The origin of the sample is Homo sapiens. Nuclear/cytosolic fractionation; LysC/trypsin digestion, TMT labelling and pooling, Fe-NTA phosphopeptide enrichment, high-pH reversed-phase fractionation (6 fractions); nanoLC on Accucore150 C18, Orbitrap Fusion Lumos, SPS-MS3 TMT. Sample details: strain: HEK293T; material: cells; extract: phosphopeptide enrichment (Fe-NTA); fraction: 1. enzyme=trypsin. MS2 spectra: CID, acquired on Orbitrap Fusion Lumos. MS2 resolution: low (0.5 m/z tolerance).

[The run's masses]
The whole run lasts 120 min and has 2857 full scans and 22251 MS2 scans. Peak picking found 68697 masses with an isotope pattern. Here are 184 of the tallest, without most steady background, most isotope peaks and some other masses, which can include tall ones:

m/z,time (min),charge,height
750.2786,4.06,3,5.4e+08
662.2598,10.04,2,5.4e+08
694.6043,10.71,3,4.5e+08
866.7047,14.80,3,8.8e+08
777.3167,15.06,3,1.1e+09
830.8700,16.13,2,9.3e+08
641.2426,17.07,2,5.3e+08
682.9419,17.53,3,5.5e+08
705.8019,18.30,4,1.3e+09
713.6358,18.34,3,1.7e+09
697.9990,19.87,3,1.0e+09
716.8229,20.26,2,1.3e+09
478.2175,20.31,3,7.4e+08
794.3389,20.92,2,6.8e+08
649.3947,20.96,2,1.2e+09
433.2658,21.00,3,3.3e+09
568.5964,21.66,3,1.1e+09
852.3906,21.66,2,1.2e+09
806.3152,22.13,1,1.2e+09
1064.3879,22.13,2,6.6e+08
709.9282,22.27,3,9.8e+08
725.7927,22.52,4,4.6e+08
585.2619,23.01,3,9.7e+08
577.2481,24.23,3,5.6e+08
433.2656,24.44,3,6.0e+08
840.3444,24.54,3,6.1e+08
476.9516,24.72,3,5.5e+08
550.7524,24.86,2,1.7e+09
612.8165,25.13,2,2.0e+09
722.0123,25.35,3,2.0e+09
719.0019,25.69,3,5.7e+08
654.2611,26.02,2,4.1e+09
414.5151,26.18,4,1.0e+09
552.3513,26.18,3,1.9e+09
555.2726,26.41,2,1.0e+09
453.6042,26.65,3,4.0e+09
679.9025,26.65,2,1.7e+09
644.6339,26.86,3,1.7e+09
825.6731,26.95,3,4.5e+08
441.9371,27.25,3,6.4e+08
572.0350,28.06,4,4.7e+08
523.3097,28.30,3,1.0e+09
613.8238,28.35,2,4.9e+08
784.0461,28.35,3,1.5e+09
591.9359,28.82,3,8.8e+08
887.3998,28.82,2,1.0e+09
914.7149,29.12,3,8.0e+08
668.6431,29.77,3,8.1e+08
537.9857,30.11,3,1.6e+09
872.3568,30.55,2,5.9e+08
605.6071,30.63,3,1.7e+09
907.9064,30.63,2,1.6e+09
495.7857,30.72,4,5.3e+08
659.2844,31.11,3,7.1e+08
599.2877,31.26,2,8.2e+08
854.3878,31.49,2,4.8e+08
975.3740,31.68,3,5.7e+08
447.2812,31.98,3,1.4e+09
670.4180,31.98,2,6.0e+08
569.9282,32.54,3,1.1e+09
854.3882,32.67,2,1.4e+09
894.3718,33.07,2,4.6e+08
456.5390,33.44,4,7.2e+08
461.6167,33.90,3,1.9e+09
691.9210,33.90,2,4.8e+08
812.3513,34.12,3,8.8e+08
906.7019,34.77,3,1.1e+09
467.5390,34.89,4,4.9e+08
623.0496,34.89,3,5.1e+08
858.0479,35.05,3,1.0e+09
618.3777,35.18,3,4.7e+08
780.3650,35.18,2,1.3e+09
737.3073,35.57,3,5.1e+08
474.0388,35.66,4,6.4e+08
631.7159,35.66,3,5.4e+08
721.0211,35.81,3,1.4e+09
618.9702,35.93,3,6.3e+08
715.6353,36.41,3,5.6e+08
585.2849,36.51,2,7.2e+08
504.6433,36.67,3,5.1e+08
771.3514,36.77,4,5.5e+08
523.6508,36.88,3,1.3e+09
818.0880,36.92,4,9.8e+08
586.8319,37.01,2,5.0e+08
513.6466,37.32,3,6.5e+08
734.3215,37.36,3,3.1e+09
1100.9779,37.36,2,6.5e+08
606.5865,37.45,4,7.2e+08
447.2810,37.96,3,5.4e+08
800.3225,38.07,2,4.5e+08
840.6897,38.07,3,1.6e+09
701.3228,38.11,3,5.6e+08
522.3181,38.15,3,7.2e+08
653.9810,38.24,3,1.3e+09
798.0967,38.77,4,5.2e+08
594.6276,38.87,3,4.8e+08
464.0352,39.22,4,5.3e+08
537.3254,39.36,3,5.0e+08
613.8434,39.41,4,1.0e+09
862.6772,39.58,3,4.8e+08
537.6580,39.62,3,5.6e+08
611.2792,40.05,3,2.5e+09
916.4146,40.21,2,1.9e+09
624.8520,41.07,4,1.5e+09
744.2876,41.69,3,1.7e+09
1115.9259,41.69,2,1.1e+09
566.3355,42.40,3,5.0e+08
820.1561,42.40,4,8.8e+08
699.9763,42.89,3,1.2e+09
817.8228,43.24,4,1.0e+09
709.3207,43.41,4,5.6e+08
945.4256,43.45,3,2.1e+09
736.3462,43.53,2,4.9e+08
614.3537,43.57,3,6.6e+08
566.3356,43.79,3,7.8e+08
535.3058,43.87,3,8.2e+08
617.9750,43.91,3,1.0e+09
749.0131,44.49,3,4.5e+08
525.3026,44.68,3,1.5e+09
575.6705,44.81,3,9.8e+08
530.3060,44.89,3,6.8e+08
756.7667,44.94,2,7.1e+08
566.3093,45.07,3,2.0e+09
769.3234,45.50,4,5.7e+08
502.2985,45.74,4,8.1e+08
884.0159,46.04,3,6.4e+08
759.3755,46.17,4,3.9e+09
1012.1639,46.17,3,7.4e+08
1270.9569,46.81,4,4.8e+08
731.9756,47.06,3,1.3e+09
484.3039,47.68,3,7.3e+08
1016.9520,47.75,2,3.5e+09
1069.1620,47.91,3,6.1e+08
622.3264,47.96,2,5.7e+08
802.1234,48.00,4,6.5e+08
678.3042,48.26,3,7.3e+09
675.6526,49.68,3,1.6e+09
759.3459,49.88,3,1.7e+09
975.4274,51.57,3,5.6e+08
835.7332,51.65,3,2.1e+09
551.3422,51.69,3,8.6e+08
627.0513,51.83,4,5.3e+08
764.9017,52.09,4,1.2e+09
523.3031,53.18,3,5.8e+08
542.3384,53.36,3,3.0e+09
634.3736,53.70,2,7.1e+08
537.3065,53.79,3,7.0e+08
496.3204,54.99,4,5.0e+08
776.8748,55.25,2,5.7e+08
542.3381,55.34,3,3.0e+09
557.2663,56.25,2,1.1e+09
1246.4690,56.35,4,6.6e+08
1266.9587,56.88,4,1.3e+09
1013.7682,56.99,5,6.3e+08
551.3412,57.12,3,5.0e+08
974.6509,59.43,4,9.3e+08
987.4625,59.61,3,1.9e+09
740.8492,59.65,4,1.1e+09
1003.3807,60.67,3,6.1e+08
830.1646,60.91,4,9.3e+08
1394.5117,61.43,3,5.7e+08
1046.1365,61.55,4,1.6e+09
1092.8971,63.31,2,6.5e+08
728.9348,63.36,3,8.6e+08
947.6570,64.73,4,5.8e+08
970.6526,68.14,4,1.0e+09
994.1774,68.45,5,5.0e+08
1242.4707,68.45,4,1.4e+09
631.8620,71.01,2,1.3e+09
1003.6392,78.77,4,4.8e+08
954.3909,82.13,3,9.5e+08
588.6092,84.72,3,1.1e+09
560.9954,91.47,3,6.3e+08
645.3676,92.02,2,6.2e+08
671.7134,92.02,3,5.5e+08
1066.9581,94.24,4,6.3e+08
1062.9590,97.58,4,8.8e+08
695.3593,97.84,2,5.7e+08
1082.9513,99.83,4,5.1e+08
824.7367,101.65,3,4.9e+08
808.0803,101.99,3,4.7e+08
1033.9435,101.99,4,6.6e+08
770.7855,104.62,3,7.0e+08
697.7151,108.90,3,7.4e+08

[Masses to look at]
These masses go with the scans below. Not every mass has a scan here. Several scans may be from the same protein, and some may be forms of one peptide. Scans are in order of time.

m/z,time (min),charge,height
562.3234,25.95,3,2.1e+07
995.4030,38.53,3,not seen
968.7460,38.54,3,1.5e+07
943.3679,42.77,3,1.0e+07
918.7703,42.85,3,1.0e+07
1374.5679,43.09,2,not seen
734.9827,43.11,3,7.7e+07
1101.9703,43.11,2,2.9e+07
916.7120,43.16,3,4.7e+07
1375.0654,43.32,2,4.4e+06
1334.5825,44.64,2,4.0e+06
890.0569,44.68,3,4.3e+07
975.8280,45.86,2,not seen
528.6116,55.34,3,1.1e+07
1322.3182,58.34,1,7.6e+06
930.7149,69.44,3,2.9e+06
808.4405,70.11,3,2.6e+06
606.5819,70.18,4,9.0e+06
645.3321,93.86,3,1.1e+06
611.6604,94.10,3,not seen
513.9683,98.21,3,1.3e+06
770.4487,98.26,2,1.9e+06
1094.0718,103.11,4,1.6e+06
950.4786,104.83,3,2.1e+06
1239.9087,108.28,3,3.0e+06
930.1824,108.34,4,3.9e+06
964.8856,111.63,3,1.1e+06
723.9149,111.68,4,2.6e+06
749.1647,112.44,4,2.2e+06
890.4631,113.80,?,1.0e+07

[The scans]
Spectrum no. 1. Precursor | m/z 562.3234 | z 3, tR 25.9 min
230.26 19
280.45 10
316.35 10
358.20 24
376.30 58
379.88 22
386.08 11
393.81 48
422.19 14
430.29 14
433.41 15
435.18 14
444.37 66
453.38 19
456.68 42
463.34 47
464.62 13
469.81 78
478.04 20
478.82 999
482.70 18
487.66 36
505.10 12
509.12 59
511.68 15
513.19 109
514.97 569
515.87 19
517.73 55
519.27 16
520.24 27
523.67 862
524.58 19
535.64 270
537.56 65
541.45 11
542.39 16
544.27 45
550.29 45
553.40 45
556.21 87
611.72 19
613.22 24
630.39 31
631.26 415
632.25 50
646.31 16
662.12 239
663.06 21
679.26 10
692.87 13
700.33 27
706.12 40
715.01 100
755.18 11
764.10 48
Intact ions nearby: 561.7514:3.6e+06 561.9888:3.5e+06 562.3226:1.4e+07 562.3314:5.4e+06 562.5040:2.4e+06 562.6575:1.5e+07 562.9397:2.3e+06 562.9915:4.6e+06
First choice: (tmt)-K(tmt)QATS(ph)PASK(tmt)
Match confidence: 0.95
From: Nucleolar transcription factor 1 (UBTF, P17480)
Peaks accounted for:
| m/z | ion |
|---|---|
| 478.82 | b5-H3PO4^2 |
| 631.26 | y4 |
| 556.21 | precursor-H2O^3 |
| 444.37 | b4^2 |
| 376.30 | y1 |
| 632.25 | y4 iso1 |
| 393.81 | b3^2 |
| 463.34 | y2 |
| 700.33 | y5-H3PO4 |

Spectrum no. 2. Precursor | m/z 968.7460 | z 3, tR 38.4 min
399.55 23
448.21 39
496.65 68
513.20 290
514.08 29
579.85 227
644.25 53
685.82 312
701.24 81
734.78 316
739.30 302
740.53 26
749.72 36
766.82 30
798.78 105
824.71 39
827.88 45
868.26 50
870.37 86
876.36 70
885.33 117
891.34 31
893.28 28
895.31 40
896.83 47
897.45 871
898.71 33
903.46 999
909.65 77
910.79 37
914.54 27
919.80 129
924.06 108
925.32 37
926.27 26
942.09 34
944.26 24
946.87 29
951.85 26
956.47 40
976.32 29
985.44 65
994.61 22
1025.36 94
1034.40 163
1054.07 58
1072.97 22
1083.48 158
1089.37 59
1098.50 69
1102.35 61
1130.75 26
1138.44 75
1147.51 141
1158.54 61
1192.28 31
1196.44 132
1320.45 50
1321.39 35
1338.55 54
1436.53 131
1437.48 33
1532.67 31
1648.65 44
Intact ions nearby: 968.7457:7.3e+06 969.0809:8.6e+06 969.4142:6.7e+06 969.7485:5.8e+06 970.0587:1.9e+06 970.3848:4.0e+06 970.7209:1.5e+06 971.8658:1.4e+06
First choice: (tmt)-REEGPPPPS(ph)PDGASS(ph)DAEPEPPSGR
Match confidence: 0.70
Not ruled out: (tmt)-REEGPPPPS(ph)PDGAS(ph)SDAEPEPPSGR (prob. 0.30)
Positional isomers that this scan does not fully resolve.
From: Structural maintenance of chromosomes protein 4 (SMC4, Q9NTJ3)
Fragments explained for the first candidate:
| m/z | ion |
|---|---|
| 734.78 | b11^2 |
| 685.82 | b11-H3PO4^2 |
| 739.30 | y7 |
| 513.20 | y5 |
| 579.85 | b9-H3PO4^2 |
| 1034.40 | b18-H3PO4^2 |
| 1083.48 | b18^2 |
| 1147.51 | b20-H3PO4^2 |
| 1196.44 | b20^2 or b21-H3PO4^2 |
| 1436.53 | y14 |
| 798.78 | b13^2 |
| 701.24 | b4 |
| 1102.35 | y21^2 |
| 1158.54 | b9-H3PO4 |
| 1338.55 | y14-H3PO4 |
| 644.25 | b3 |
| 868.26 | y8 |
| 1648.65 | y16 |
| 895.31 | b6 |
| 956.47 | y19-H3PO4^2 |
| 448.21 | b6^2 |
| 824.71 | y16^2 |
| 749.72 | b13-H3PO4^2 |
| 1437.48 | y14 iso1 |
| 514.08 | y5 iso1 |

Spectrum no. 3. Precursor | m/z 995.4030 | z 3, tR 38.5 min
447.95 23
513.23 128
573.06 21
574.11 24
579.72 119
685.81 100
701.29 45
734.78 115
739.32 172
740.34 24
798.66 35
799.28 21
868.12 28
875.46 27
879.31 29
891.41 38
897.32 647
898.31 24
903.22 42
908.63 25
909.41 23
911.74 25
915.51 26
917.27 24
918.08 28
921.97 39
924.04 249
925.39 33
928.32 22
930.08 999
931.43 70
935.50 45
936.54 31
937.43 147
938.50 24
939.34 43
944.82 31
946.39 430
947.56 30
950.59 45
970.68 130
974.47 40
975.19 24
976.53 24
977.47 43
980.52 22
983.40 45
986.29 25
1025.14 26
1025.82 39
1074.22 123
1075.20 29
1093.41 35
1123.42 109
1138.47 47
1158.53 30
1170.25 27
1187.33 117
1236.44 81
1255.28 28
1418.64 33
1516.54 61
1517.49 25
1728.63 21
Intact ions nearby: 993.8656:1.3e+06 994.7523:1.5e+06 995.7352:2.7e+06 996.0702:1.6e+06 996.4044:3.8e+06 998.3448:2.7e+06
First choice: no confident match

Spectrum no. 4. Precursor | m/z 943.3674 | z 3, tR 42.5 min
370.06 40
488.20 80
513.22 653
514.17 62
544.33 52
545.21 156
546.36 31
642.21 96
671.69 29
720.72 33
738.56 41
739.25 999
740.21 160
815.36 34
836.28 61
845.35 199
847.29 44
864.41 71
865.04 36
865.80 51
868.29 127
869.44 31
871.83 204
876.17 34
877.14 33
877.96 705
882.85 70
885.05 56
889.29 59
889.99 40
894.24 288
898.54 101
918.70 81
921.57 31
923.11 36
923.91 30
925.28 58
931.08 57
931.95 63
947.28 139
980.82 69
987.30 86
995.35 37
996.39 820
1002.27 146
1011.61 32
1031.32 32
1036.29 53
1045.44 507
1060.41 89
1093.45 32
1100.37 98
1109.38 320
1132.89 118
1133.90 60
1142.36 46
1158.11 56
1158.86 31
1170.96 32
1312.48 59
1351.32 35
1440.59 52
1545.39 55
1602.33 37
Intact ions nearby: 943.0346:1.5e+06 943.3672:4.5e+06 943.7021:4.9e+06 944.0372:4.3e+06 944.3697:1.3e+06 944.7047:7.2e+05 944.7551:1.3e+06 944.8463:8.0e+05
First choice: (tmt)-EEGPPPPS(ph)PDGAS(ph)S(ph)DAEPEPPSGR
Match confidence: 0.55
From: Structural maintenance of chromosomes protein 4 (SMC4, Q9NTJ3), if the peptide is right
Peaks accounted for:
| m/z | ion |
|---|---|
| 739.25 | y7 or b5 |
| 996.39 | b17-H3PO4^2 or y19-H3PO4^2 |
| 513.22 | y5 |
| 1045.44 | y19^2 or b17^2 |
| 1109.38 | b19-H3PO4^2 |
| 545.21 | b3 |
| 1002.27 | b8-H3PO4 |
| 868.29 | y8 |
| 1100.37 | b8 |
| 642.21 | y6 or b4 |
| 488.20 | b2 |
| 980.82 | b16^2 |
| 931.95 | b16-H3PO4^2 |
| 514.17 | y5 iso1 |
| 836.28 | b6 |
| 1312.48 | b10 |
| 1440.59 | b12 |
| 1142.36 | y21^2 |
| 720.72 | b12^2 |
| 1093.45 | y21-H3PO4^2 |
| 1170.96 | y22^2 |
| 546.36 | b3 iso1 |
| 869.44 | y8 iso1 |
| 671.69 | b12-H3PO4^2 |

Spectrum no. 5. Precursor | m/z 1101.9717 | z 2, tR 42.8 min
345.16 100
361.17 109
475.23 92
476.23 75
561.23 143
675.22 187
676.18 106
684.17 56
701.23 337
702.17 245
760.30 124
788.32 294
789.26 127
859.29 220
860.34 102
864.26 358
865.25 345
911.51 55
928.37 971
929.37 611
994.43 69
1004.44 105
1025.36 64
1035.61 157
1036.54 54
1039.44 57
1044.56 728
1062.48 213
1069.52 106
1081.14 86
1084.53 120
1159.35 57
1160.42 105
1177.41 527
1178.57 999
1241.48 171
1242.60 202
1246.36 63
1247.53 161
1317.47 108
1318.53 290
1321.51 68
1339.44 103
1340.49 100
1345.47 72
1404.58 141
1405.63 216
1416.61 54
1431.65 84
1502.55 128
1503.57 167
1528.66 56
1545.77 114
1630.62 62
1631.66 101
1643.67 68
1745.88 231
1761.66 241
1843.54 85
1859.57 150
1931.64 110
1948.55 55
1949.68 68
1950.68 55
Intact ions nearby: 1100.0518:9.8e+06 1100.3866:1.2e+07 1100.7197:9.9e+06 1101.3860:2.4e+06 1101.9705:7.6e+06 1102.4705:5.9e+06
First choice: (tmt)-DSENLAS(ph)PSEYPENGER
Match confidence: 0.98
From: Nuclear pore complex protein Nup98-Nup96 (NUP98, P52948)
Peaks accounted for:
| m/z | ion |
|---|---|
| 928.37 | b7-H3PO4 |
| 929.37 | b7-H3PO4 iso1 |
| 1177.41 | y10 |
| 864.26 | y7 |
| 701.23 | y6 |
| 788.32 | b5 |
| 859.29 | b6 |
| 675.22 | b4 |
| 1241.48 | b10-H3PO4 |
| 561.23 | b3 |
| 1404.58 | b11-H3PO4 |
| 1502.55 | b11 |
| 789.26 | b5 iso1 |
| 760.30 | a5 |
| 361.17 | y3 |
| 1317.47 | y12-H3PO4 |
| 676.18 | b4 iso1 |
| 1160.42 | y10-NH3 |
| 1339.44 | b10 |
| 860.34 | b6 iso1 |
| 345.16 | b1 |
| 1340.49 | b10 iso1 |
| 475.23 | y4 |
| 1321.51 | b10-H2O |
| 1025.36 | b8-H3PO4 |
| 1246.36 | y11-H3PO4 |
| 1630.62 | b13-H3PO4 |
| 1159.35 | y10-H2O |
| 1528.66 | y13 |
| 684.17 | y6-NH3 |

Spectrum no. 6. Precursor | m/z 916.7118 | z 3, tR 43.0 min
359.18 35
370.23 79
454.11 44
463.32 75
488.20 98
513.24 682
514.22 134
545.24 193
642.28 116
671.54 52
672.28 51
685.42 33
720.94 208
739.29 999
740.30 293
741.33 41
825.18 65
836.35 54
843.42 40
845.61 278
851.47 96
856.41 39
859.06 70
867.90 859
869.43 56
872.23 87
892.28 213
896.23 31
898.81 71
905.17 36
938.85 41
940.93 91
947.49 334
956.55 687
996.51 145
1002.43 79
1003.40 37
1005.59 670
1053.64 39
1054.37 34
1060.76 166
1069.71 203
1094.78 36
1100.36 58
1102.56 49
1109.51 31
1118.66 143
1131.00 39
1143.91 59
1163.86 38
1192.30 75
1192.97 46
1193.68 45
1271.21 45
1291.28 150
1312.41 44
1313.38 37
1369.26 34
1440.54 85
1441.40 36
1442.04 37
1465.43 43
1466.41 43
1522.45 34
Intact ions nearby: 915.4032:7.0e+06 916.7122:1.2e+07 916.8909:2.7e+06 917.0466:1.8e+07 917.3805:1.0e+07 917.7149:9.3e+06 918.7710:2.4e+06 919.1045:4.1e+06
First choice: (tmt)-EEGPPPPS(ph)PDGASS(ph)DAEPEPPSGR
Match confidence: 0.60
Not ruled out: (tmt)-EEGPPPPS(ph)PDGAS(ph)SDAEPEPPSGR (prob. 0.40)
Positional isomers that this scan does not fully resolve.
From: Structural maintenance of chromosomes protein 4 (SMC4, Q9NTJ3)
Fragments explained for the first candidate:
| m/z | ion |
|---|---|
| 739.29 | y7 |
| 513.24 | y5 |
| 1005.59 | y19^2 or b17^2 |
| 740.30 | y7 iso1 |
| 892.28 | b16-H3PO4^2 |
| 720.94 | b12^2 |
| 1069.71 | b19-H3PO4^2 |
| 545.24 | b3 |
| 996.51 | b17-H2O^2 or y19-H2O^2 |
| 1118.66 | b19^2 |
| 514.22 | y5 iso1 |
| 642.28 | y6 or b4 |
| 488.20 | b2 |
| 940.93 | b16^2 |
| 1440.54 | b12 |
| 1002.43 | b8-H3PO4 |
| 1100.36 | b8 |
| 836.35 | b6 |
| 1102.56 | y21^2 |
| 1312.41 | b10 |
| 1131.00 | y22^2 |
| 856.41 | b15-H3PO4^2 |
| 1313.38 | b10 iso1 |
| 1003.40 | b8-H3PO4 iso1 |
| 1441.40 | b12 iso1 |
| 359.18 | b1 |
| 1109.51 | b19-H2O^2 |

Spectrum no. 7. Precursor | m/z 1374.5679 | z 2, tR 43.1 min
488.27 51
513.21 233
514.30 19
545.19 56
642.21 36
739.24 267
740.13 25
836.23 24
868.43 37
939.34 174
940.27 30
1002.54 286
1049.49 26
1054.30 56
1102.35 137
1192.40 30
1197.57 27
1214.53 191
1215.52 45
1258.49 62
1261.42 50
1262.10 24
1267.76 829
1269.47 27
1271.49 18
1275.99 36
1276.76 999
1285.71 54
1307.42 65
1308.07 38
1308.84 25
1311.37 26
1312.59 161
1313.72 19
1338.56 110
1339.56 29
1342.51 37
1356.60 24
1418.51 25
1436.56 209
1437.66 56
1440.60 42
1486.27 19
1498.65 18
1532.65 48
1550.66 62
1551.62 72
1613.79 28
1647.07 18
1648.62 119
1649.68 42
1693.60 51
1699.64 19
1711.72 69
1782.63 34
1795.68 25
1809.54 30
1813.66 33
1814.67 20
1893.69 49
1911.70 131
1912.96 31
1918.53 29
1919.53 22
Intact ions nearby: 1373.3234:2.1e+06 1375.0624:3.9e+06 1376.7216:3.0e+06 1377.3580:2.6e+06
First choice: (tmt)-EEGPPPPS(ph)PDGASS(ph)DAEPEPPSGR
Match confidence: 0.55
Not ruled out: (tmt)-EEGPPPPS(ph)PDGAS(ph)SDAEPEPPSGR (prob. 0.45)
Positional isomers that this scan does not fully resolve.
From: Structural maintenance of chromosomes protein 4 (SMC4, Q9NTJ3)
Fragments explained for the first candidate:
| m/z | ion |
|---|---|
| 1002.54 | b8-H3PO4 |
| 739.24 | y7 or b5 |
| 513.21 | y5 |
| 1436.56 | y14 |
| 1214.53 | b10-H3PO4 |
| 939.34 | y9 |
| 1312.59 | b10 |
| 1102.35 | y21^2 |
| 1911.70 | y19-H3PO4 or b17-H3PO4 |
| 1648.62 | y16 |
| 1338.56 | y14-H3PO4 |
| 1551.62 | y15 |
| 1711.72 | b15-H3PO4 |
| 1550.66 | y16-H3PO4 |
| 1437.66 | y14 iso1 |
| 1054.30 | y10 |
| 545.19 | b3 |
| 488.27 | b2 |
| 1215.52 | b10-H3PO4 iso1 |
| 1440.60 | b12 |
| 1649.68 | y16 iso1 |
| 868.43 | y8 |
| 1342.51 | b12-H3PO4 |
| 1782.63 | b16-H3PO4 |
| 940.27 | y9 iso1 |
| 1809.54 | b15 |
| 1339.56 | y14-H3PO4 iso1 |
| 1197.57 | b9 |
| 1418.51 | y14-H2O |
| 836.23 | b6 |
| 514.30 | y5 iso1 |
| 1313.72 | b10 iso1 |
| 1271.49 | b11-H3PO4 |

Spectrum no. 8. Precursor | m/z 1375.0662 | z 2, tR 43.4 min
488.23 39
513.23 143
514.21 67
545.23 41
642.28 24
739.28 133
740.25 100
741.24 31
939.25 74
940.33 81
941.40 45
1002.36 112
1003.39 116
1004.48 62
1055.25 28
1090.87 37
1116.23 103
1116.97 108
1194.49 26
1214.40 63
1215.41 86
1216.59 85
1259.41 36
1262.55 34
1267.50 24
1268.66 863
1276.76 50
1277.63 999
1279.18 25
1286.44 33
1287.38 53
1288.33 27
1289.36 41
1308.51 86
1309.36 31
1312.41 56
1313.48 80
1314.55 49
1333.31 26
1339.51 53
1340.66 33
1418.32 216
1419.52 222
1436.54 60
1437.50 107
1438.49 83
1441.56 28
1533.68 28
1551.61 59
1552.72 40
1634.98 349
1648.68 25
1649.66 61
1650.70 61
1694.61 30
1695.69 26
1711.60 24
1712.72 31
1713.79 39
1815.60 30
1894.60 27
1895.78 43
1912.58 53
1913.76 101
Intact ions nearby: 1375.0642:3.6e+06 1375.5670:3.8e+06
First choice: (tmt)-EEGPPPPS(ph)PDGAS(ph)SDAEPEPPSGR via the M+1 peak
Match confidence: 0.50
Not ruled out: (tmt)-EEGPPPPS(ph)PDGASS(ph)DAEPEPPSGR via the M+1 peak (prob. 0.50)
Positional isomers that this scan does not fully resolve.
From: Structural maintenance of chromosomes protein 4 (SMC4, Q9NTJ3)
Fragments explained for the first candidate:
| m/z | ion |
|---|---|
| 1419.52 | y14-NH3 |
| 513.23 | y5 |
| 739.28 | y7 or b5 |
| 1002.36 | b8-H3PO4 |
| 1308.51 | y12 |
| 939.25 | y9 |
| 1214.40 | b10-H3PO4 |
| 1436.54 | y14 |
| 1551.61 | y15 |
| 1312.41 | b10 |
| 1912.58 | y18 |
| 545.23 | b3 |
| 1552.72 | y15 iso1 |
| 488.23 | b2 |
| 1309.36 | y12 iso1 |
| 1712.72 | b15-H3PO4 iso1 |
| 1815.60 | y17 |
| 1694.61 | b14 |
| 1894.60 | y18-H2O |
| 1695.69 | b14 iso1 |
| 1648.68 | y16 |
| 1711.60 | b15-H3PO4 |

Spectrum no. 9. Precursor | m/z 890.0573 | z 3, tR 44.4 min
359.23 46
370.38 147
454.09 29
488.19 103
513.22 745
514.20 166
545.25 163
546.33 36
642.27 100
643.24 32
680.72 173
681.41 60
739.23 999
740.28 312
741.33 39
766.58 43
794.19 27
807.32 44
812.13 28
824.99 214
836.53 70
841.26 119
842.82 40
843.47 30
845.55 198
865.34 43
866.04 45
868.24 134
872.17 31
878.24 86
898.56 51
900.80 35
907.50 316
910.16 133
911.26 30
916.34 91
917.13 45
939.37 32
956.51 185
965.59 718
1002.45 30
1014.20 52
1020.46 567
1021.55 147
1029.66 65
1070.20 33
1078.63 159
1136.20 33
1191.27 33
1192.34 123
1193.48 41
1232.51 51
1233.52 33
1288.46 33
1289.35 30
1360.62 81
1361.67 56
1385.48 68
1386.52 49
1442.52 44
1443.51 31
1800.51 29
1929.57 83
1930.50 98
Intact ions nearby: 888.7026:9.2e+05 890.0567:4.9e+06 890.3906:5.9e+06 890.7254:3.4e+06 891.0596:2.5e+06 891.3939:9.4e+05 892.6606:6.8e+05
First choice: (tmt)-EEGPPPPSPDGASS(ph)DAEPEPPSGR
Match confidence: 0.55
Not ruled out: (tmt)-EEGPPPPSPDGAS(ph)SDAEPEPPSGR (prob. 0.45)
Positional isomers that this scan does not fully resolve.
From: Structural maintenance of chromosomes protein 4 (SMC4, Q9NTJ3)
Fragments explained for the first candidate:
| m/z | ion |
|---|---|
| 739.23 | y7 or b5 |
| 513.22 | y5 |
| 965.59 | b17^2 or y19^2 |
| 1020.46 | b8 |
| 824.99 | y16^2 |
| 956.51 | b17-H2O^2 or y19-H2O^2 |
| 680.72 | b12^2 |
| 514.20 | y5 iso1 |
| 545.25 | b3 |
| 1078.63 | b19^2 |
| 1021.55 | b8 iso1 |
| 370.38 | y7^2 or b5^2 |
| 868.24 | y17^2 or y8 |
| 488.19 | b2 |
| 642.27 | y6 or b4 |
| 916.34 | b17-H3PO4^2 or y19-H3PO4^2 |
| 1929.57 | y19 or b17 |
| 1360.62 | b12 |
| 1029.66 | b19-H3PO4^2 |
| 1361.67 | b12 iso1 |
| 1232.51 | b10 |
| 359.23 | b1 |
| 865.34 | b15^2 |
| 546.33 | b3 iso1 |
| 900.80 | b16^2 |
| 1233.52 | b10 iso1 |
| 939.37 | y9 |
| 1002.45 | b8-H2O |

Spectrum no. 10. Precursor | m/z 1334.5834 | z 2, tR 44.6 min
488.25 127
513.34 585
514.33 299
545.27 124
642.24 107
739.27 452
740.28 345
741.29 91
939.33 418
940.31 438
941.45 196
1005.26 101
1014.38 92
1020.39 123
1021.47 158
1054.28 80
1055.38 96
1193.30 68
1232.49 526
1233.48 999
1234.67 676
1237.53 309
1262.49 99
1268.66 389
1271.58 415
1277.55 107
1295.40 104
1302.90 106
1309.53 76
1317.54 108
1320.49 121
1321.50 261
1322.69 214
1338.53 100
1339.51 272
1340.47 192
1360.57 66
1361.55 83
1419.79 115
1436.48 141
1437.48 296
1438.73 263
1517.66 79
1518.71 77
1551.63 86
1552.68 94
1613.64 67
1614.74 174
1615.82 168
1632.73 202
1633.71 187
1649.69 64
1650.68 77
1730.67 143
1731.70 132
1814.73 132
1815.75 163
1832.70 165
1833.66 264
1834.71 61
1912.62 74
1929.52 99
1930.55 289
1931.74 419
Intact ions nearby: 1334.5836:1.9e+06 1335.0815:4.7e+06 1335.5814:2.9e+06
First choice: (tmt)-EEGPPPPSPDGAS(ph)SDAEPEPPSGR
Match confidence: 0.60
Not ruled out: (tmt)-EEGPPPPSPDGASS(ph)DAEPEPPSGR (prob. 0.35)
Positional isomers that this scan does not fully resolve.
From: Structural maintenance of chromosomes protein 4 (SMC4, Q9NTJ3)
Fragments explained for the first candidate:
| m/z | ion |
|---|---|
| 513.34 | y5 |
| 1232.49 | b10 |
| 739.27 | y7 or b5 |
| 939.33 | y9 |
| 1271.58 | b11-H2O |
| 1614.74 | b14 |
| 1615.82 | b14 iso1 |
| 1832.70 | y18 |
| 1436.48 | y14 |
| 1814.73 | y18-H2O |
| 488.25 | b2 |
| 545.27 | b3 |
| 1020.39 | b8 |
| 642.24 | y6 or b4 |
| 1338.53 | y14-H3PO4 |
| 1552.68 | y15 iso1 |
| 1014.38 | y20^2 |
| 1551.63 | y15 |
| 1054.28 | y10 |
| 1360.57 | b12 |

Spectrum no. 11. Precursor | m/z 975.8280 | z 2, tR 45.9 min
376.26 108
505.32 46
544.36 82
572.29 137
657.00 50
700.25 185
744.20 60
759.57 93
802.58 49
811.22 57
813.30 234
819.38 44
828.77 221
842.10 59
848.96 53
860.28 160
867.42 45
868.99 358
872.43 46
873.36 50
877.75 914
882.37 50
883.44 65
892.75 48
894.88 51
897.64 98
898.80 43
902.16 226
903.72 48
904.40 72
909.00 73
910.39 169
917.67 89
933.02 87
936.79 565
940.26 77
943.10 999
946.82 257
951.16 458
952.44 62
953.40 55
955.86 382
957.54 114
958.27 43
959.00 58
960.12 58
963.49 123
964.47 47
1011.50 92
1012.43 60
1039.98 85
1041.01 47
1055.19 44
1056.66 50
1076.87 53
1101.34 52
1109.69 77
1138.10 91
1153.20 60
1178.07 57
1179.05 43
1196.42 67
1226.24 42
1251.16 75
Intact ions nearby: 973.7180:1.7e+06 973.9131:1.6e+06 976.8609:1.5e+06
First choice: (tmt)-NDLQLS(ph)ESGS(ph)DS(ph)DD
Match confidence: 0.55
Not ruled out: (tmt)-NDLQLS(ph)ES(ph)GSDS(ph)DD (prob. 0.10); (tmt)-NDLQLSES(ph)GS(ph)DS(ph)DD (prob. 0.05); (tmt)-NDLQLS(ph)ES(ph)GS(ph)DSDD (prob. 0.05)
Positional isomers that this scan does not fully resolve.
From: ELL-associated factor 1 (EAF1, Q96JC9) (or a close relative), if the peptide is right
Fragments explained for the first candidate:
| m/z | ion |
|---|---|
| 813.30 | b5 |
| 700.25 | b4 |
| 572.29 | b3 |
| 963.49 | b6-NH3 |
| 1011.50 | b7-H3PO4 |
| 1138.10 | y9 |
| 1039.98 | y9-H3PO4 |
| 544.36 | a3 |
| 1251.16 | y10 |
| 1196.42 | b8 |
| 952.44 | a6 |
| 744.20 | y7-H3PO4 |
| 1153.20 | y10-H3PO4 |
| 1012.43 | b7-H3PO4 iso1 |
| 842.10 | y7 |
| 657.00 | y6-H3PO4 |
| 882.37 | b6-H3PO4 |
| 964.47 | b6-NH3 iso1 |
| 1041.01 | y9-H3PO4 iso1 |

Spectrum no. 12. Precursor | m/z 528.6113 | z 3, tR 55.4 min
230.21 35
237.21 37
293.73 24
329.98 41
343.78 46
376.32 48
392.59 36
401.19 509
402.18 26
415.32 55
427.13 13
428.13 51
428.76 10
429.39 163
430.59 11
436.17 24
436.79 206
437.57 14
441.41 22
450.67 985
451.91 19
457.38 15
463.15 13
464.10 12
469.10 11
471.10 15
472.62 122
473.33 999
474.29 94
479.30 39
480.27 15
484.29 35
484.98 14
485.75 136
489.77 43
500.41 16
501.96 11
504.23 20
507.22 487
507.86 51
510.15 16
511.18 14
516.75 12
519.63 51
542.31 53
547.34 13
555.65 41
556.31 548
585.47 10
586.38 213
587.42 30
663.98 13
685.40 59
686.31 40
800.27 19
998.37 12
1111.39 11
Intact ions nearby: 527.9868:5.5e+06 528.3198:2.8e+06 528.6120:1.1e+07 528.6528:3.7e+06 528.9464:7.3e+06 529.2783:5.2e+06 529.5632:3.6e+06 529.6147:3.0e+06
First choice: (tmt)-SYS(ph)HDVLPK(tmt)
Match confidence: 0.95
From: GRB2-associated-binding protein 1 (GAB1, Q13480)
Peaks accounted for:
| m/z | ion |
|---|---|
| 473.33 | y2 |
| 450.67 | b6-H3PO4^2 or b5^2 |
| 556.31 | b7^2 |
| 401.19 | y5^2 or b5-H3PO4^2 |
| 507.22 | b7-H3PO4^2 |
| 586.38 | y3 |
| 474.29 | y2 iso1 |
| 685.40 | y4 |
| 376.32 | y1 |
| 555.65 | b8-H3PO4^2 |
| 237.21 | y2^2 |
| 587.42 | y3 iso1 |
| 293.73 | y3^2 |

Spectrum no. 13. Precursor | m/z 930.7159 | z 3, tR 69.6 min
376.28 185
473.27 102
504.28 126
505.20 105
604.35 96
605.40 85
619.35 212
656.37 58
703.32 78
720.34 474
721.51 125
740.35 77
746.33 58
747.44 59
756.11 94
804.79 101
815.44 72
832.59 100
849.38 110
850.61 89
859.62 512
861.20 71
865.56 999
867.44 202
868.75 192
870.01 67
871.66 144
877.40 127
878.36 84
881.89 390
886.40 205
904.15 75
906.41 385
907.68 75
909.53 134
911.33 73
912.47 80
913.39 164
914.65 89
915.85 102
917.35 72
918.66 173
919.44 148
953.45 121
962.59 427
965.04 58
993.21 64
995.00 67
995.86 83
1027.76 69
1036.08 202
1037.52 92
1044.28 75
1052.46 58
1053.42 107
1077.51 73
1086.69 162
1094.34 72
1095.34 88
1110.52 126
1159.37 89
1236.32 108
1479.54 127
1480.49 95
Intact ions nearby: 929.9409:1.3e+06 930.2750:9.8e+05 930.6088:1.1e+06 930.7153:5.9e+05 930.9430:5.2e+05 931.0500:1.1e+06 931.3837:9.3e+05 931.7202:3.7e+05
First choice: (tmt)-ALT(ph)DDS(ph)DENEEEDAFTDQK(tmt)
Match confidence: 0.90
From: InaD-like protein (PATJ, Q8NI35)
Peaks accounted for:
| m/z | ion |
|---|---|
| 720.34 | y4 |
| 962.59 | b14^2 |
| 619.35 | y3 |
| 867.44 | y5 |
| 1036.08 | b15^2 |
| 376.28 | y1 |
| 913.39 | b14-H3PO4^2 |
| 1086.69 | b16^2 |
| 1479.54 | b10 |
| 504.28 | y2 |
| 721.51 | y4 iso1 |
| 953.45 | b14-H2O^2 |
| 849.38 | y5-H2O |
| 1236.32 | b8 |
| 1053.42 | y7 |
| 804.79 | b11^2 |
| 1480.49 | b10 iso1 |
| 756.11 | b11-H3PO4^2 |
| 1037.52 | b16-H3PO4^2 |
| 703.32 | y4-NH3 |
| 740.35 | b10^2 |
| 1077.51 | b16-H2O^2 |
| 656.37 | y9^2 |

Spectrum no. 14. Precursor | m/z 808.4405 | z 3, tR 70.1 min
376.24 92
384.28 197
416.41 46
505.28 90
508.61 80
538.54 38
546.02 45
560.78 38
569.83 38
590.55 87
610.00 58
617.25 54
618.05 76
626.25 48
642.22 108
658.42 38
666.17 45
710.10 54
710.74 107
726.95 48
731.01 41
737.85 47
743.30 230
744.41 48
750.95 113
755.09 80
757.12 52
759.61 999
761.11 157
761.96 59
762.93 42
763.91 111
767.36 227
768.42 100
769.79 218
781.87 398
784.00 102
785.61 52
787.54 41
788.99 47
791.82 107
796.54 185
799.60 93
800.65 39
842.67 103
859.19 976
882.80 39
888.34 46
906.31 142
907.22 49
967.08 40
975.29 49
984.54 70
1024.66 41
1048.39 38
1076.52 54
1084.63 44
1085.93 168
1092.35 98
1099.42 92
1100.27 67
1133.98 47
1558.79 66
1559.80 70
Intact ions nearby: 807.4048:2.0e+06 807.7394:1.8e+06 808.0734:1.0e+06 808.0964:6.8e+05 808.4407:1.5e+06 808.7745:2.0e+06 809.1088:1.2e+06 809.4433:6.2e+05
First choice: (tmt)-PK(tmt)T(ph)PQQLWYTHEK(tmt)
Match confidence: 0.99
From: Nucleolar transcription factor 1 (UBTF, P17480)
Peaks accounted for:
| m/z | ion |
|---|---|
| 759.61 | b8^2 |
| 743.30 | y4 |
| 767.36 | b3-H3PO4 |
| 384.28 | b3-H3PO4^2 |
| 906.31 | y5 |
| 642.22 | y3 |
| 710.74 | b8-H3PO4^2 |
| 791.82 | b9-H3PO4^2 |
| 842.67 | b10-H3PO4^2 |
| 768.42 | b3-H3PO4 iso1 |
| 1092.35 | y6 |
| 376.24 | y1 |
| 505.28 | y2 |
| 1559.80 | y10 iso1 |
| 1558.79 | y10 |
| 610.00 | b6^2 |
| 617.25 | b7-H3PO4^2 |
| 975.29 | b12-H3PO4^2 |
| 907.22 | y5 iso1 |
| 744.41 | y4 iso1 |
| 888.34 | y5-H2O |
| 1024.66 | b12^2 |
| 560.78 | b6-H3PO4^2 |

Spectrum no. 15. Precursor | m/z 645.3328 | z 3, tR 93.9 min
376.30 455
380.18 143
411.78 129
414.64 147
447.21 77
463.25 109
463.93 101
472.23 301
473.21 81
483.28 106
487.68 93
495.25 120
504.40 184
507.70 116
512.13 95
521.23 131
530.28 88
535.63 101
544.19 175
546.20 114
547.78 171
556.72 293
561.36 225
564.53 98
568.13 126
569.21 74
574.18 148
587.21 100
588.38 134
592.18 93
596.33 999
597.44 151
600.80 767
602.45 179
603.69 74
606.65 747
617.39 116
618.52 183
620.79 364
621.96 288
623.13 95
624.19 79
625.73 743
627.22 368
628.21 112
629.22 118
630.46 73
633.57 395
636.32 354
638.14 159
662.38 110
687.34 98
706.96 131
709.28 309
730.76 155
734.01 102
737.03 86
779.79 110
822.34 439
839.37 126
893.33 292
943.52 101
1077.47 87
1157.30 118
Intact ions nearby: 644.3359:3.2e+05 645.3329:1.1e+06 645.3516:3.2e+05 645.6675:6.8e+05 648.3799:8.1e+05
First choice: (tmt)-GFGFAIADS(ph)PTGQK(tmt)
Match confidence: 0.99
From: Membrane-associated guanylate kinase, WW and PDZ domain-containing protein 3 (MAGI3, Q5TCQ9)
Peaks accounted for:
| m/z | ion |
|---|---|
| 376.30 | y1 |
| 822.34 | b6 |
| 709.28 | b5 |
| 472.23 | y7-H3PO4^2 |
| 556.72 | y8^2 |
| 893.33 | b7 |
| 561.36 | y3 |
| 544.19 | y3-NH3 |
| 638.14 | b4 or b11-H3PO4^2 |
| 730.76 | b13-H3PO4^2 |
| 380.18 | y5^2 |
| 588.38 | b9^2 |
| 521.23 | y7^2 |
| 706.96 | b12-H2O^2 |
| 507.70 | y8-H3PO4^2 |
| 662.38 | y4 |
| 779.79 | b13^2 |
| 463.25 | a3 |
| 687.34 | b11^2 |
| 1077.47 | b9-H3PO4 |
| 447.21 | b7^2 |

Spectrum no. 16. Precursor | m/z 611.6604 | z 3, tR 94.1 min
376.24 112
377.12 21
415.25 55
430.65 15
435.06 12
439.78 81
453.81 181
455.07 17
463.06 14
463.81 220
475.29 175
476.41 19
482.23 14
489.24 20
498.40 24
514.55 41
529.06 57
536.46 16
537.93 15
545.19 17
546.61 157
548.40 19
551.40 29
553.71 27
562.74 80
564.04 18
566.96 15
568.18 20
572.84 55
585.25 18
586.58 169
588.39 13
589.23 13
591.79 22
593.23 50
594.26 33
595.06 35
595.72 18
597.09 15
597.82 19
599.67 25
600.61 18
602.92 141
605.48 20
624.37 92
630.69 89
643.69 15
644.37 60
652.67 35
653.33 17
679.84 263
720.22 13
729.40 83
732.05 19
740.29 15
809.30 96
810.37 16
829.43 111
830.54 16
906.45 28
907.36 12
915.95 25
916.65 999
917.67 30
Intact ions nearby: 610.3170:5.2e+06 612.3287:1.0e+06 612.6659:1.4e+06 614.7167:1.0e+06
First choice: (tmt)-ADLGPGS(ph)PPWAVK(tmt)
Match confidence: 0.99
From: Protein KRBA1 (KRBA1, A5PL33)
Peaks accounted for:
| m/z | ion |
|---|---|
| 679.84 | b11^2 |
| 463.81 | y6^2 |
| 453.81 | b8-H3PO4^2 |
| 475.29 | y2 |
| 376.24 | y1 |
| 829.43 | y5 |
| 809.30 | b7-H3PO4 |
| 624.37 | y9^2 |
| 630.69 | b11-H3PO4^2 |
| 729.40 | b12^2 |
| 415.25 | y5^2 |
| 551.40 | b9^2 |
| 906.45 | b8-H3PO4 |
| 498.40 | y7-H3PO4^2 |
| 377.12 | y1 iso1 |
| 476.41 | y2 iso1 |
| 810.37 | b7-H3PO4 iso1 |
| 830.54 | y5 iso1 |

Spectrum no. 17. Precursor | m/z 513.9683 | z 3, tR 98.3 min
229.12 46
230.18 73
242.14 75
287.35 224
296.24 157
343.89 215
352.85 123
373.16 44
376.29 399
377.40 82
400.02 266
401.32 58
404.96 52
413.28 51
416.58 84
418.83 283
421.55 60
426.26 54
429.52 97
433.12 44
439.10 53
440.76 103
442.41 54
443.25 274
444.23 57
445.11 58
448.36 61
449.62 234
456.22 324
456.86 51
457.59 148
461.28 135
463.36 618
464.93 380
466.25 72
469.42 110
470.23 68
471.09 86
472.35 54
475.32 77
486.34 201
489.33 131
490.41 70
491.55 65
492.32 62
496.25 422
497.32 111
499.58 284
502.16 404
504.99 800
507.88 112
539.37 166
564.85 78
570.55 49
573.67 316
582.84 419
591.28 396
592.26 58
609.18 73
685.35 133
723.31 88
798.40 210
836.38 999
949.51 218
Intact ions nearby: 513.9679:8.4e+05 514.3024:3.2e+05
First choice: (tmt)-S(ph)LVGGLLQSK(tmt)
Match confidence: 0.99
From: Nuclear pore complex protein Nup98-Nup96 (NUP98, P52948)
Peaks accounted for:
| m/z | ion |
|---|---|
| 836.38 | b6 |
| 463.36 | y2 |
| 582.84 | b9^2 |
| 376.29 | y1 |
| 591.28 | y3 |
| 418.83 | b6^2 |
| 949.51 | b7 |
| 539.37 | b8^2 |
| 352.85 | y4^2 |
| 723.31 | b5 |
| 377.40 | y1 iso1 |
| 475.32 | b7^2 |
| 609.18 | b3 |
| 592.26 | y3 iso1 |
| 426.26 | b7-H3PO4^2 |

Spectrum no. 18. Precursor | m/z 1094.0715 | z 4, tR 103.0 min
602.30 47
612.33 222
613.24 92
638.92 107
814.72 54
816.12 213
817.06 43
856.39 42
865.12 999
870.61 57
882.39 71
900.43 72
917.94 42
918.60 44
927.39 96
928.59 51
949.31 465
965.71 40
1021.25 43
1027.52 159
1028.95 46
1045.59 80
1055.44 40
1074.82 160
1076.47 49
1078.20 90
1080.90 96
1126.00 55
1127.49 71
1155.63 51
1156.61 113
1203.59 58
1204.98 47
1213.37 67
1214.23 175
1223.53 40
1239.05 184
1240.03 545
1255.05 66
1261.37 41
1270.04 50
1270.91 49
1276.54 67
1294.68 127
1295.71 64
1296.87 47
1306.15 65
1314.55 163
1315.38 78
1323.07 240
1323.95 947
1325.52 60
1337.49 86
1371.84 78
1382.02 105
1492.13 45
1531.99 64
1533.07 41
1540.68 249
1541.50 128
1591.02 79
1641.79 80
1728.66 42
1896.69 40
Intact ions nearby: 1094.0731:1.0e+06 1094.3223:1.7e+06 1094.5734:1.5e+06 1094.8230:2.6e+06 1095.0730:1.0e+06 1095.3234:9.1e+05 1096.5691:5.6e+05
First choice: (tmt)-TAPLPPASQTTPLQMALNGK(tmt)PAPPPQSQS(ph)PEVEQLGR via the M+1 peak
Match confidence: 0.50
Not ruled out: (tmt)-TAPLPPASQTTPLQMALN(deam)GK(tmt)PAPPPQS(ph)QSPEVEQLGR (prob. 0.40)
From: Nuclear pore complex protein Nup98-Nup96 (NUP98, P52948)
Fragments explained for the first candidate:
| m/z | ion |
|---|---|
| 865.12 | y15^2 |
| 949.31 | y17^2 |
| 1323.07 | b22^2 |
| 612.33 | b4 |
| 816.12 | y15-H3PO4^2 or y14^2 |
| 1239.05 | b20^2 |
| 1294.68 | b11 |
| 927.39 | y8 |
| 613.24 | b4 iso1 |
| 1127.49 | y18^2 |
| 1213.37 | y20^2 |
| 1295.71 | b11 iso1 |
| 928.59 | y8 iso1 |
| 1076.47 | y9-H2O |
| 602.30 | y5 |
| 1728.66 | y15 |
| 1896.69 | y17 |

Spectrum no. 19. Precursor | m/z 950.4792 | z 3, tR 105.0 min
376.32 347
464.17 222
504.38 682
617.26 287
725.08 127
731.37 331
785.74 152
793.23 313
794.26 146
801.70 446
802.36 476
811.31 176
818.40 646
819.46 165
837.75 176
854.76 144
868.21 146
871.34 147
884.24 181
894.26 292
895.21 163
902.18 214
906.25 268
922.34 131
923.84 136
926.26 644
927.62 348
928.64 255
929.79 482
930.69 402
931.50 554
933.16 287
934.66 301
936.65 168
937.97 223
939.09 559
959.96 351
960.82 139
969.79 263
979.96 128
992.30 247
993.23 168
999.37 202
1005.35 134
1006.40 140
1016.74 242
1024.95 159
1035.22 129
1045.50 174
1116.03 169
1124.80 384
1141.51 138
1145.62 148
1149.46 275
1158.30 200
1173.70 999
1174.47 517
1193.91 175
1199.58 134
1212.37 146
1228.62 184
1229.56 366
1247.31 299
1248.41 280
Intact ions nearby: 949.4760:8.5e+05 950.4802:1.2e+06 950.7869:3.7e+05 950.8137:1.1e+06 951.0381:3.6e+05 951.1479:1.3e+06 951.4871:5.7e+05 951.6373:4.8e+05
First choice: (tmt)-YAPSYT(ph)PSAPMDTNLLSNIQK(tmt)
Match confidence: 0.55
Not ruled out: (tmt)-YAPS(ph)YTPSAPMDTNLLSNIQK(tmt) (prob. 0.35); (tmt)-YAPSYTPS(ph)APMDTNLLSNIQK(tmt) (prob. 0.05)
Positional isomers that this scan does not fully resolve.
From: Vacuolar protein sorting-associated protein 51 homolog (VPS51, Q9UID3)
Fragments explained for the first candidate:
| m/z | ion |
|---|---|
| 1173.70 | b19^2 |
| 504.38 | y2 |
| 818.40 | y5 |
| 931.50 | y6 |
| 929.79 | y15^2 |
| 802.36 | y12^2 |
| 1124.80 | b19-H3PO4^2 |
| 1229.56 | y20^2 or b9-H2O |
| 959.96 | b15^2 |
| 376.32 | y1 |
| 731.37 | y4 |
| 1247.31 | b9 |
| 894.26 | b6-H3PO4 or b14-H2O^2 |
| 617.26 | y3 |
| 1248.41 | b9 iso1 |
| 1149.46 | b9-H3PO4 |
| 992.30 | b6 |
| 1016.74 | b16^2 |
| 464.17 | b2 |
| 811.31 | b5 |
| 1193.91 | y19^2 |
| 993.23 | b6 iso1 |
| 819.46 | y5 iso1 |
| 1141.51 | y8-NH3 |

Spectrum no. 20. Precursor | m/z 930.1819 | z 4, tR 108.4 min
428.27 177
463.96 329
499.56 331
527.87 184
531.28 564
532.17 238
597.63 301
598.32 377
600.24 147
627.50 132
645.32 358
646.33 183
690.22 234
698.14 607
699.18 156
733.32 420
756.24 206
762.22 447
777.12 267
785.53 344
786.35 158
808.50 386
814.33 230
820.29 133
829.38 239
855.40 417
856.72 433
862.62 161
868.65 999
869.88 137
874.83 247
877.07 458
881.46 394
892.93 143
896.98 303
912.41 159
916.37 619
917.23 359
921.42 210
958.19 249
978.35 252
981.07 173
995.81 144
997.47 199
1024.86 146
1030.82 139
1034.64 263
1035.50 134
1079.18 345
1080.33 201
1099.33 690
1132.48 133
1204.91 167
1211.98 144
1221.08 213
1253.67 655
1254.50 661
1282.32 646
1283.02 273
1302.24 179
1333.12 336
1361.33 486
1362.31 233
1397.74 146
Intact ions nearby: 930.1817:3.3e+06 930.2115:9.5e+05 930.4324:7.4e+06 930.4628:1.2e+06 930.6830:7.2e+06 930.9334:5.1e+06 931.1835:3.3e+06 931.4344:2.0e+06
First choice: (tmt)-VSQTPIAAGTGPNFSLSDLESSSYYSMS(ph)PGAMR
Match confidence: 0.85
From: Nuclear factor 1 A-type (NFIA, Q12857)
Peaks accounted for:
| m/z | ion |
|---|---|
| 1253.67 | y22^2 |
| 1282.32 | y23^2 |
| 916.37 | y8 |
| 698.14 | y6 |
| 531.28 | y5 |
| 1361.33 | y25^2 |
| 877.07 | b16-H2O^2 |
| 855.40 | b6 |
| 917.23 | y8 iso1 |
| 645.32 | b4 |
| 1079.18 | y9 |
| 1034.64 | b19-H2O^2 |
| 829.38 | y7 |
| 532.17 | y5 iso1 |
| 1080.33 | y9 iso1 |
| 997.47 | b8 |
| 646.33 | b4 iso1 |
| 1204.91 | y21^2 |
| 699.18 | y6 iso1 |
| 600.24 | y6-H3PO4 |
| 1030.82 | y18^2 |

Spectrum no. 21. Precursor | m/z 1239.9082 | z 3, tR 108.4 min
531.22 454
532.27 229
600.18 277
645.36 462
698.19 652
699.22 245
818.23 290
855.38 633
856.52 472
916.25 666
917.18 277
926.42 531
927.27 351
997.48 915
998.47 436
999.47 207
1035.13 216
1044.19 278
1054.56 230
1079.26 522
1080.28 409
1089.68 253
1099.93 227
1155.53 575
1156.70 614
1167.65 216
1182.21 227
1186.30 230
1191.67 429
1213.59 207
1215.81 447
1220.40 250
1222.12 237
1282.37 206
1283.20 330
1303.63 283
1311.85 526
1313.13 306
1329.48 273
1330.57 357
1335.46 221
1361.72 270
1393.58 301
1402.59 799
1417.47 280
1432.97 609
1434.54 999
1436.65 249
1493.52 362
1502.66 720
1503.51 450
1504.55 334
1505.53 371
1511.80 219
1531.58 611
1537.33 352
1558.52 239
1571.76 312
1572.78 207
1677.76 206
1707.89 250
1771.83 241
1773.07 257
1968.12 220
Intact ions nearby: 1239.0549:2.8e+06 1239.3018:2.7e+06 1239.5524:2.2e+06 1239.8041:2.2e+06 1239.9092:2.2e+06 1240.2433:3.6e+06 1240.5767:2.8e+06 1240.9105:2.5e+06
Same neutral mass as scan 20, in a different charge state and at about the same time. The peaks in common include scan 20's b4, b6, b8, y5, y6, y8, y9 and y23^2.
First choice: (tmt)-VSQTPIAAGTGPNFSLSDLESSSYYSMS(ph)PGAMR
Match confidence: 0.80
From: Nuclear factor 1 A-type (NFIA, Q12857), if the peptide is right
Peaks accounted for:
| m/z | ion |
|---|---|
| 997.48 | b8 |
| 916.25 | y8 |
| 698.19 | y6 |
| 855.38 | b6 |
| 1155.53 | b10 |
| 926.42 | b7 |
| 1079.26 | y9 |
| 645.36 | b4 |
| 531.22 | y5 |
| 1503.51 | y13 |
| 998.47 | b8 iso1 |
| 1080.28 | y9 iso1 |
| 1537.33 | y29^2 |
| 927.27 | b7 iso1 |
| 1504.55 | y13 iso1 |
| 818.23 | y8-H3PO4 |
| 600.18 | y6-H3PO4 |
| 917.18 | y8 iso1 |
| 1329.48 | y11 |
| 1436.65 | b26-H2O^2 or b26-NH3^2 |
| 699.22 | y6 iso1 |
| 1054.56 | b9 |
| 1186.30 | b22-H2O^2 |
| 1282.37 | y23^2 |

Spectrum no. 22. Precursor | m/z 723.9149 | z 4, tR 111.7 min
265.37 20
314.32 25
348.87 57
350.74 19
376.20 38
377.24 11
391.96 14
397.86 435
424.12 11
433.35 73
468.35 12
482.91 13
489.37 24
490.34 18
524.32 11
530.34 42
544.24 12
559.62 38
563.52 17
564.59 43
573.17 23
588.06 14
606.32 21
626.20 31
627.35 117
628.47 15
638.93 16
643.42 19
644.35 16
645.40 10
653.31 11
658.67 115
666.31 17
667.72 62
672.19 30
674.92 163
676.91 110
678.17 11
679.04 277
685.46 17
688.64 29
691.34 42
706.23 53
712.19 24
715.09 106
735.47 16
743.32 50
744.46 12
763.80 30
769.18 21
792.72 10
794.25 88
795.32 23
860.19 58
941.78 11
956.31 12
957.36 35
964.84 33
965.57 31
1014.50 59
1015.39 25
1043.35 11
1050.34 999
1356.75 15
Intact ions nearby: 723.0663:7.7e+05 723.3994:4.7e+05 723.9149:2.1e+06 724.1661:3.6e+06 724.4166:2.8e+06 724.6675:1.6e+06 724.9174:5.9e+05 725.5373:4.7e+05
First choice: (tmt)-FGAFALYK(tmt)PPPAPLVAPS(ph)PGK(tmt)
Match confidence: 0.99
From: Chromobox protein homolog 6 (CBX6, O95503)
Peaks accounted for:
| m/z | ion |
|---|---|
| 1050.34 | b16^2 |
| 397.86 | y5^2 |
| 679.04 | b8^2 |
| 715.09 | y17-H3PO4^3 |
| 794.25 | y5 |
| 1014.50 | b15^2 |
| 860.19 | b12^2 |
| 348.87 | y5-H3PO4^2 |
| 530.34 | y3 |
| 376.20 | y1 |
| 795.32 | y5 iso1 |
| 769.18 | y13^2 |

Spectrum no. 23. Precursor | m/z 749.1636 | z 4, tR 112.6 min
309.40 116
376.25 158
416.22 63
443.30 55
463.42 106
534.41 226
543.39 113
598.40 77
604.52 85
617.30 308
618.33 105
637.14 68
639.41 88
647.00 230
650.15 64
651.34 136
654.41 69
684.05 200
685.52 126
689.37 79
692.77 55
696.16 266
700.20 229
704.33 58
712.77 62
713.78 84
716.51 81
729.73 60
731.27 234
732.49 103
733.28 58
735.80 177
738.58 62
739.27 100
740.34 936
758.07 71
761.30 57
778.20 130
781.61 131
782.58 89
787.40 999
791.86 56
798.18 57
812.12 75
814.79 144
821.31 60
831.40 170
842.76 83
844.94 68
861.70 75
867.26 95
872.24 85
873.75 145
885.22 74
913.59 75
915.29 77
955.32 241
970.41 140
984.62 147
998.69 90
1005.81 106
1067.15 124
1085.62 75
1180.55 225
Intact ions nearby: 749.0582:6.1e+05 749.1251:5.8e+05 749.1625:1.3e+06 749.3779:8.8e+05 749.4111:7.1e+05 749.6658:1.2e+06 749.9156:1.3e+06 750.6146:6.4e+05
First choice: (tmt)-DPAGDISVT(ph)PPAPAALPVALPTVASK(tmt)
Match confidence: 0.85
From: InaD-like protein (PATJ, Q8NI35)
Peaks accounted for:
| m/z | ion |
|---|---|
| 534.41 | y3 |
| 831.40 | y6 |
| 376.25 | y1 |
| 984.62 | b8 |
| 685.52 | b5 |
| 1005.81 | y18^2 |
| 463.42 | y2 |
| 998.69 | y8-NH3 |
| 716.51 | y5-H2O |
| 915.29 | y17^2 |

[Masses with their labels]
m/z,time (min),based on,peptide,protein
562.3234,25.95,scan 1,(tmt)-K(tmt)QATS(ph)PASK(tmt),UBTF
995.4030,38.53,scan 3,unassigned,-
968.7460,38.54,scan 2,(tmt)-REEGPPPPS(ph)PDGASS(ph)DAEPEPPSGR (site uncertain),SMC4
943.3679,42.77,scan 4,(tmt)-EEGPPPPS(ph)PDGAS(ph)S(ph)DAEPEPPSGR (uncertain),"SMC4, if the peptide is right"
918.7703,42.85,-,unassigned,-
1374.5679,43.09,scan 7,(tmt)-EEGPPPPS(ph)PDGASS(ph)DAEPEPPSGR (site uncertain),SMC4
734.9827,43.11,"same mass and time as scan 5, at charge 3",(tmt)-DSENLAS(ph)PSEYPENGER,NUP98
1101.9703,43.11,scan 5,(tmt)-DSENLAS(ph)PSEYPENGER,NUP98
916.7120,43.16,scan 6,(tmt)-EEGPPPPS(ph)PDGASS(ph)DAEPEPPSGR (site uncertain),SMC4
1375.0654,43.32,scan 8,(tmt)-EEGPPPPS(ph)PDGAS(ph)SDAEPEPPSGR via the M+1 peak (site uncertain),SMC4
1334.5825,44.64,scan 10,(tmt)-EEGPPPPSPDGAS(ph)SDAEPEPPSGR (site uncertain),SMC4
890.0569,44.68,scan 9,(tmt)-EEGPPPPSPDGASS(ph)DAEPEPPSGR (site uncertain),SMC4
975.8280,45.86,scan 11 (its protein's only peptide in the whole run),(tmt)-NDLQLS(ph)ESGS(ph)DS(ph)DD (uncertain),"EAF1 (or a close relative), if the peptide is right (rests on one peptide)"
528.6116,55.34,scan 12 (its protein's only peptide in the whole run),(tmt)-SYS(ph)HDVLPK(tmt),GAB1 (rests on one peptide)
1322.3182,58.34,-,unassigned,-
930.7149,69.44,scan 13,(tmt)-ALT(ph)DDS(ph)DENEEEDAFTDQK(tmt),PATJ
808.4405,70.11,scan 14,(tmt)-PK(tmt)T(ph)PQQLWYTHEK(tmt),UBTF
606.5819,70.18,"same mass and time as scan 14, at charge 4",(tmt)-PK(tmt)T(ph)PQQLWYTHEK(tmt),UBTF
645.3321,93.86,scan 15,(tmt)-GFGFAIADS(ph)PTGQK(tmt),MAGI3
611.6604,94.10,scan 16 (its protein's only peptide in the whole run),(tmt)-ADLGPGS(ph)PPWAVK(tmt),KRBA1 (rests on one peptide)
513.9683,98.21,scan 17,(tmt)-S(ph)LVGGLLQSK(tmt),NUP98
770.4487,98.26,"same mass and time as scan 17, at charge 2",(tmt)-S(ph)LVGGLLQSK(tmt),NUP98
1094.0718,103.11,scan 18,(tmt)-TAPLPPASQTTPLQMALNGK(tmt)PAPPPQSQS(ph)PEVEQLGR via the M+1 peak (modification uncertain),NUP98
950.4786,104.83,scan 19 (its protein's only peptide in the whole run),(tmt)-YAPSYT(ph)PSAPMDTNLLSNIQK(tmt) (site uncertain),VPS51 (rests on one peptide)
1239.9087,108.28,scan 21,(tmt)-VSQTPIAAGTGPNFSLSDLESSSYYSMS(ph)PGAMR (uncertain),"NFIA, if the peptide is right"
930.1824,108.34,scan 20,(tmt)-VSQTPIAAGTGPNFSLSDLESSSYYSMS(ph)PGAMR,NFIA
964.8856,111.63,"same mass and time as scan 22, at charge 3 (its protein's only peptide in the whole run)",(tmt)-FGAFALYK(tmt)PPPAPLVAPS(ph)PGK(tmt),CBX6 (rests on one peptide)
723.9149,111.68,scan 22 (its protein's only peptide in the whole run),(tmt)-FGAFALYK(tmt)PPPAPLVAPS(ph)PGK(tmt),CBX6 (rests on one peptide)
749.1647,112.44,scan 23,(tmt)-DPAGDISVT(ph)PPAPAALPVALPTVASK(tmt),PATJ
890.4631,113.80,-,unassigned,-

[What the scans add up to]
- Scans 1 and 14: 2 peptides of Nucleolar transcription factor 1 (UBTF, P17480). These scans cover residues 199-211 and 385-393 of its 764 residues.
- Scans 2, 6, 7, 8, 9 and 10: 2 peptides of Structural maintenance of chromosomes protein 4 (SMC4, Q9NTJ3). These scans cover residues 14-38 of its 1288 residues. Scan 4 may belong here too.
- Scans 5, 17 and 18: 3 peptides of Nuclear pore complex protein Nup98-Nup96 (NUP98, P52948). These scans cover residues 617-633, 906-942 and 1043-1052 of its 1817 residues.
- Scans 13 and 23: 2 peptides of InaD-like protein (PATJ, Q8NI35). These scans cover residues 327-352 and 1207-1225 of its 1801 residues.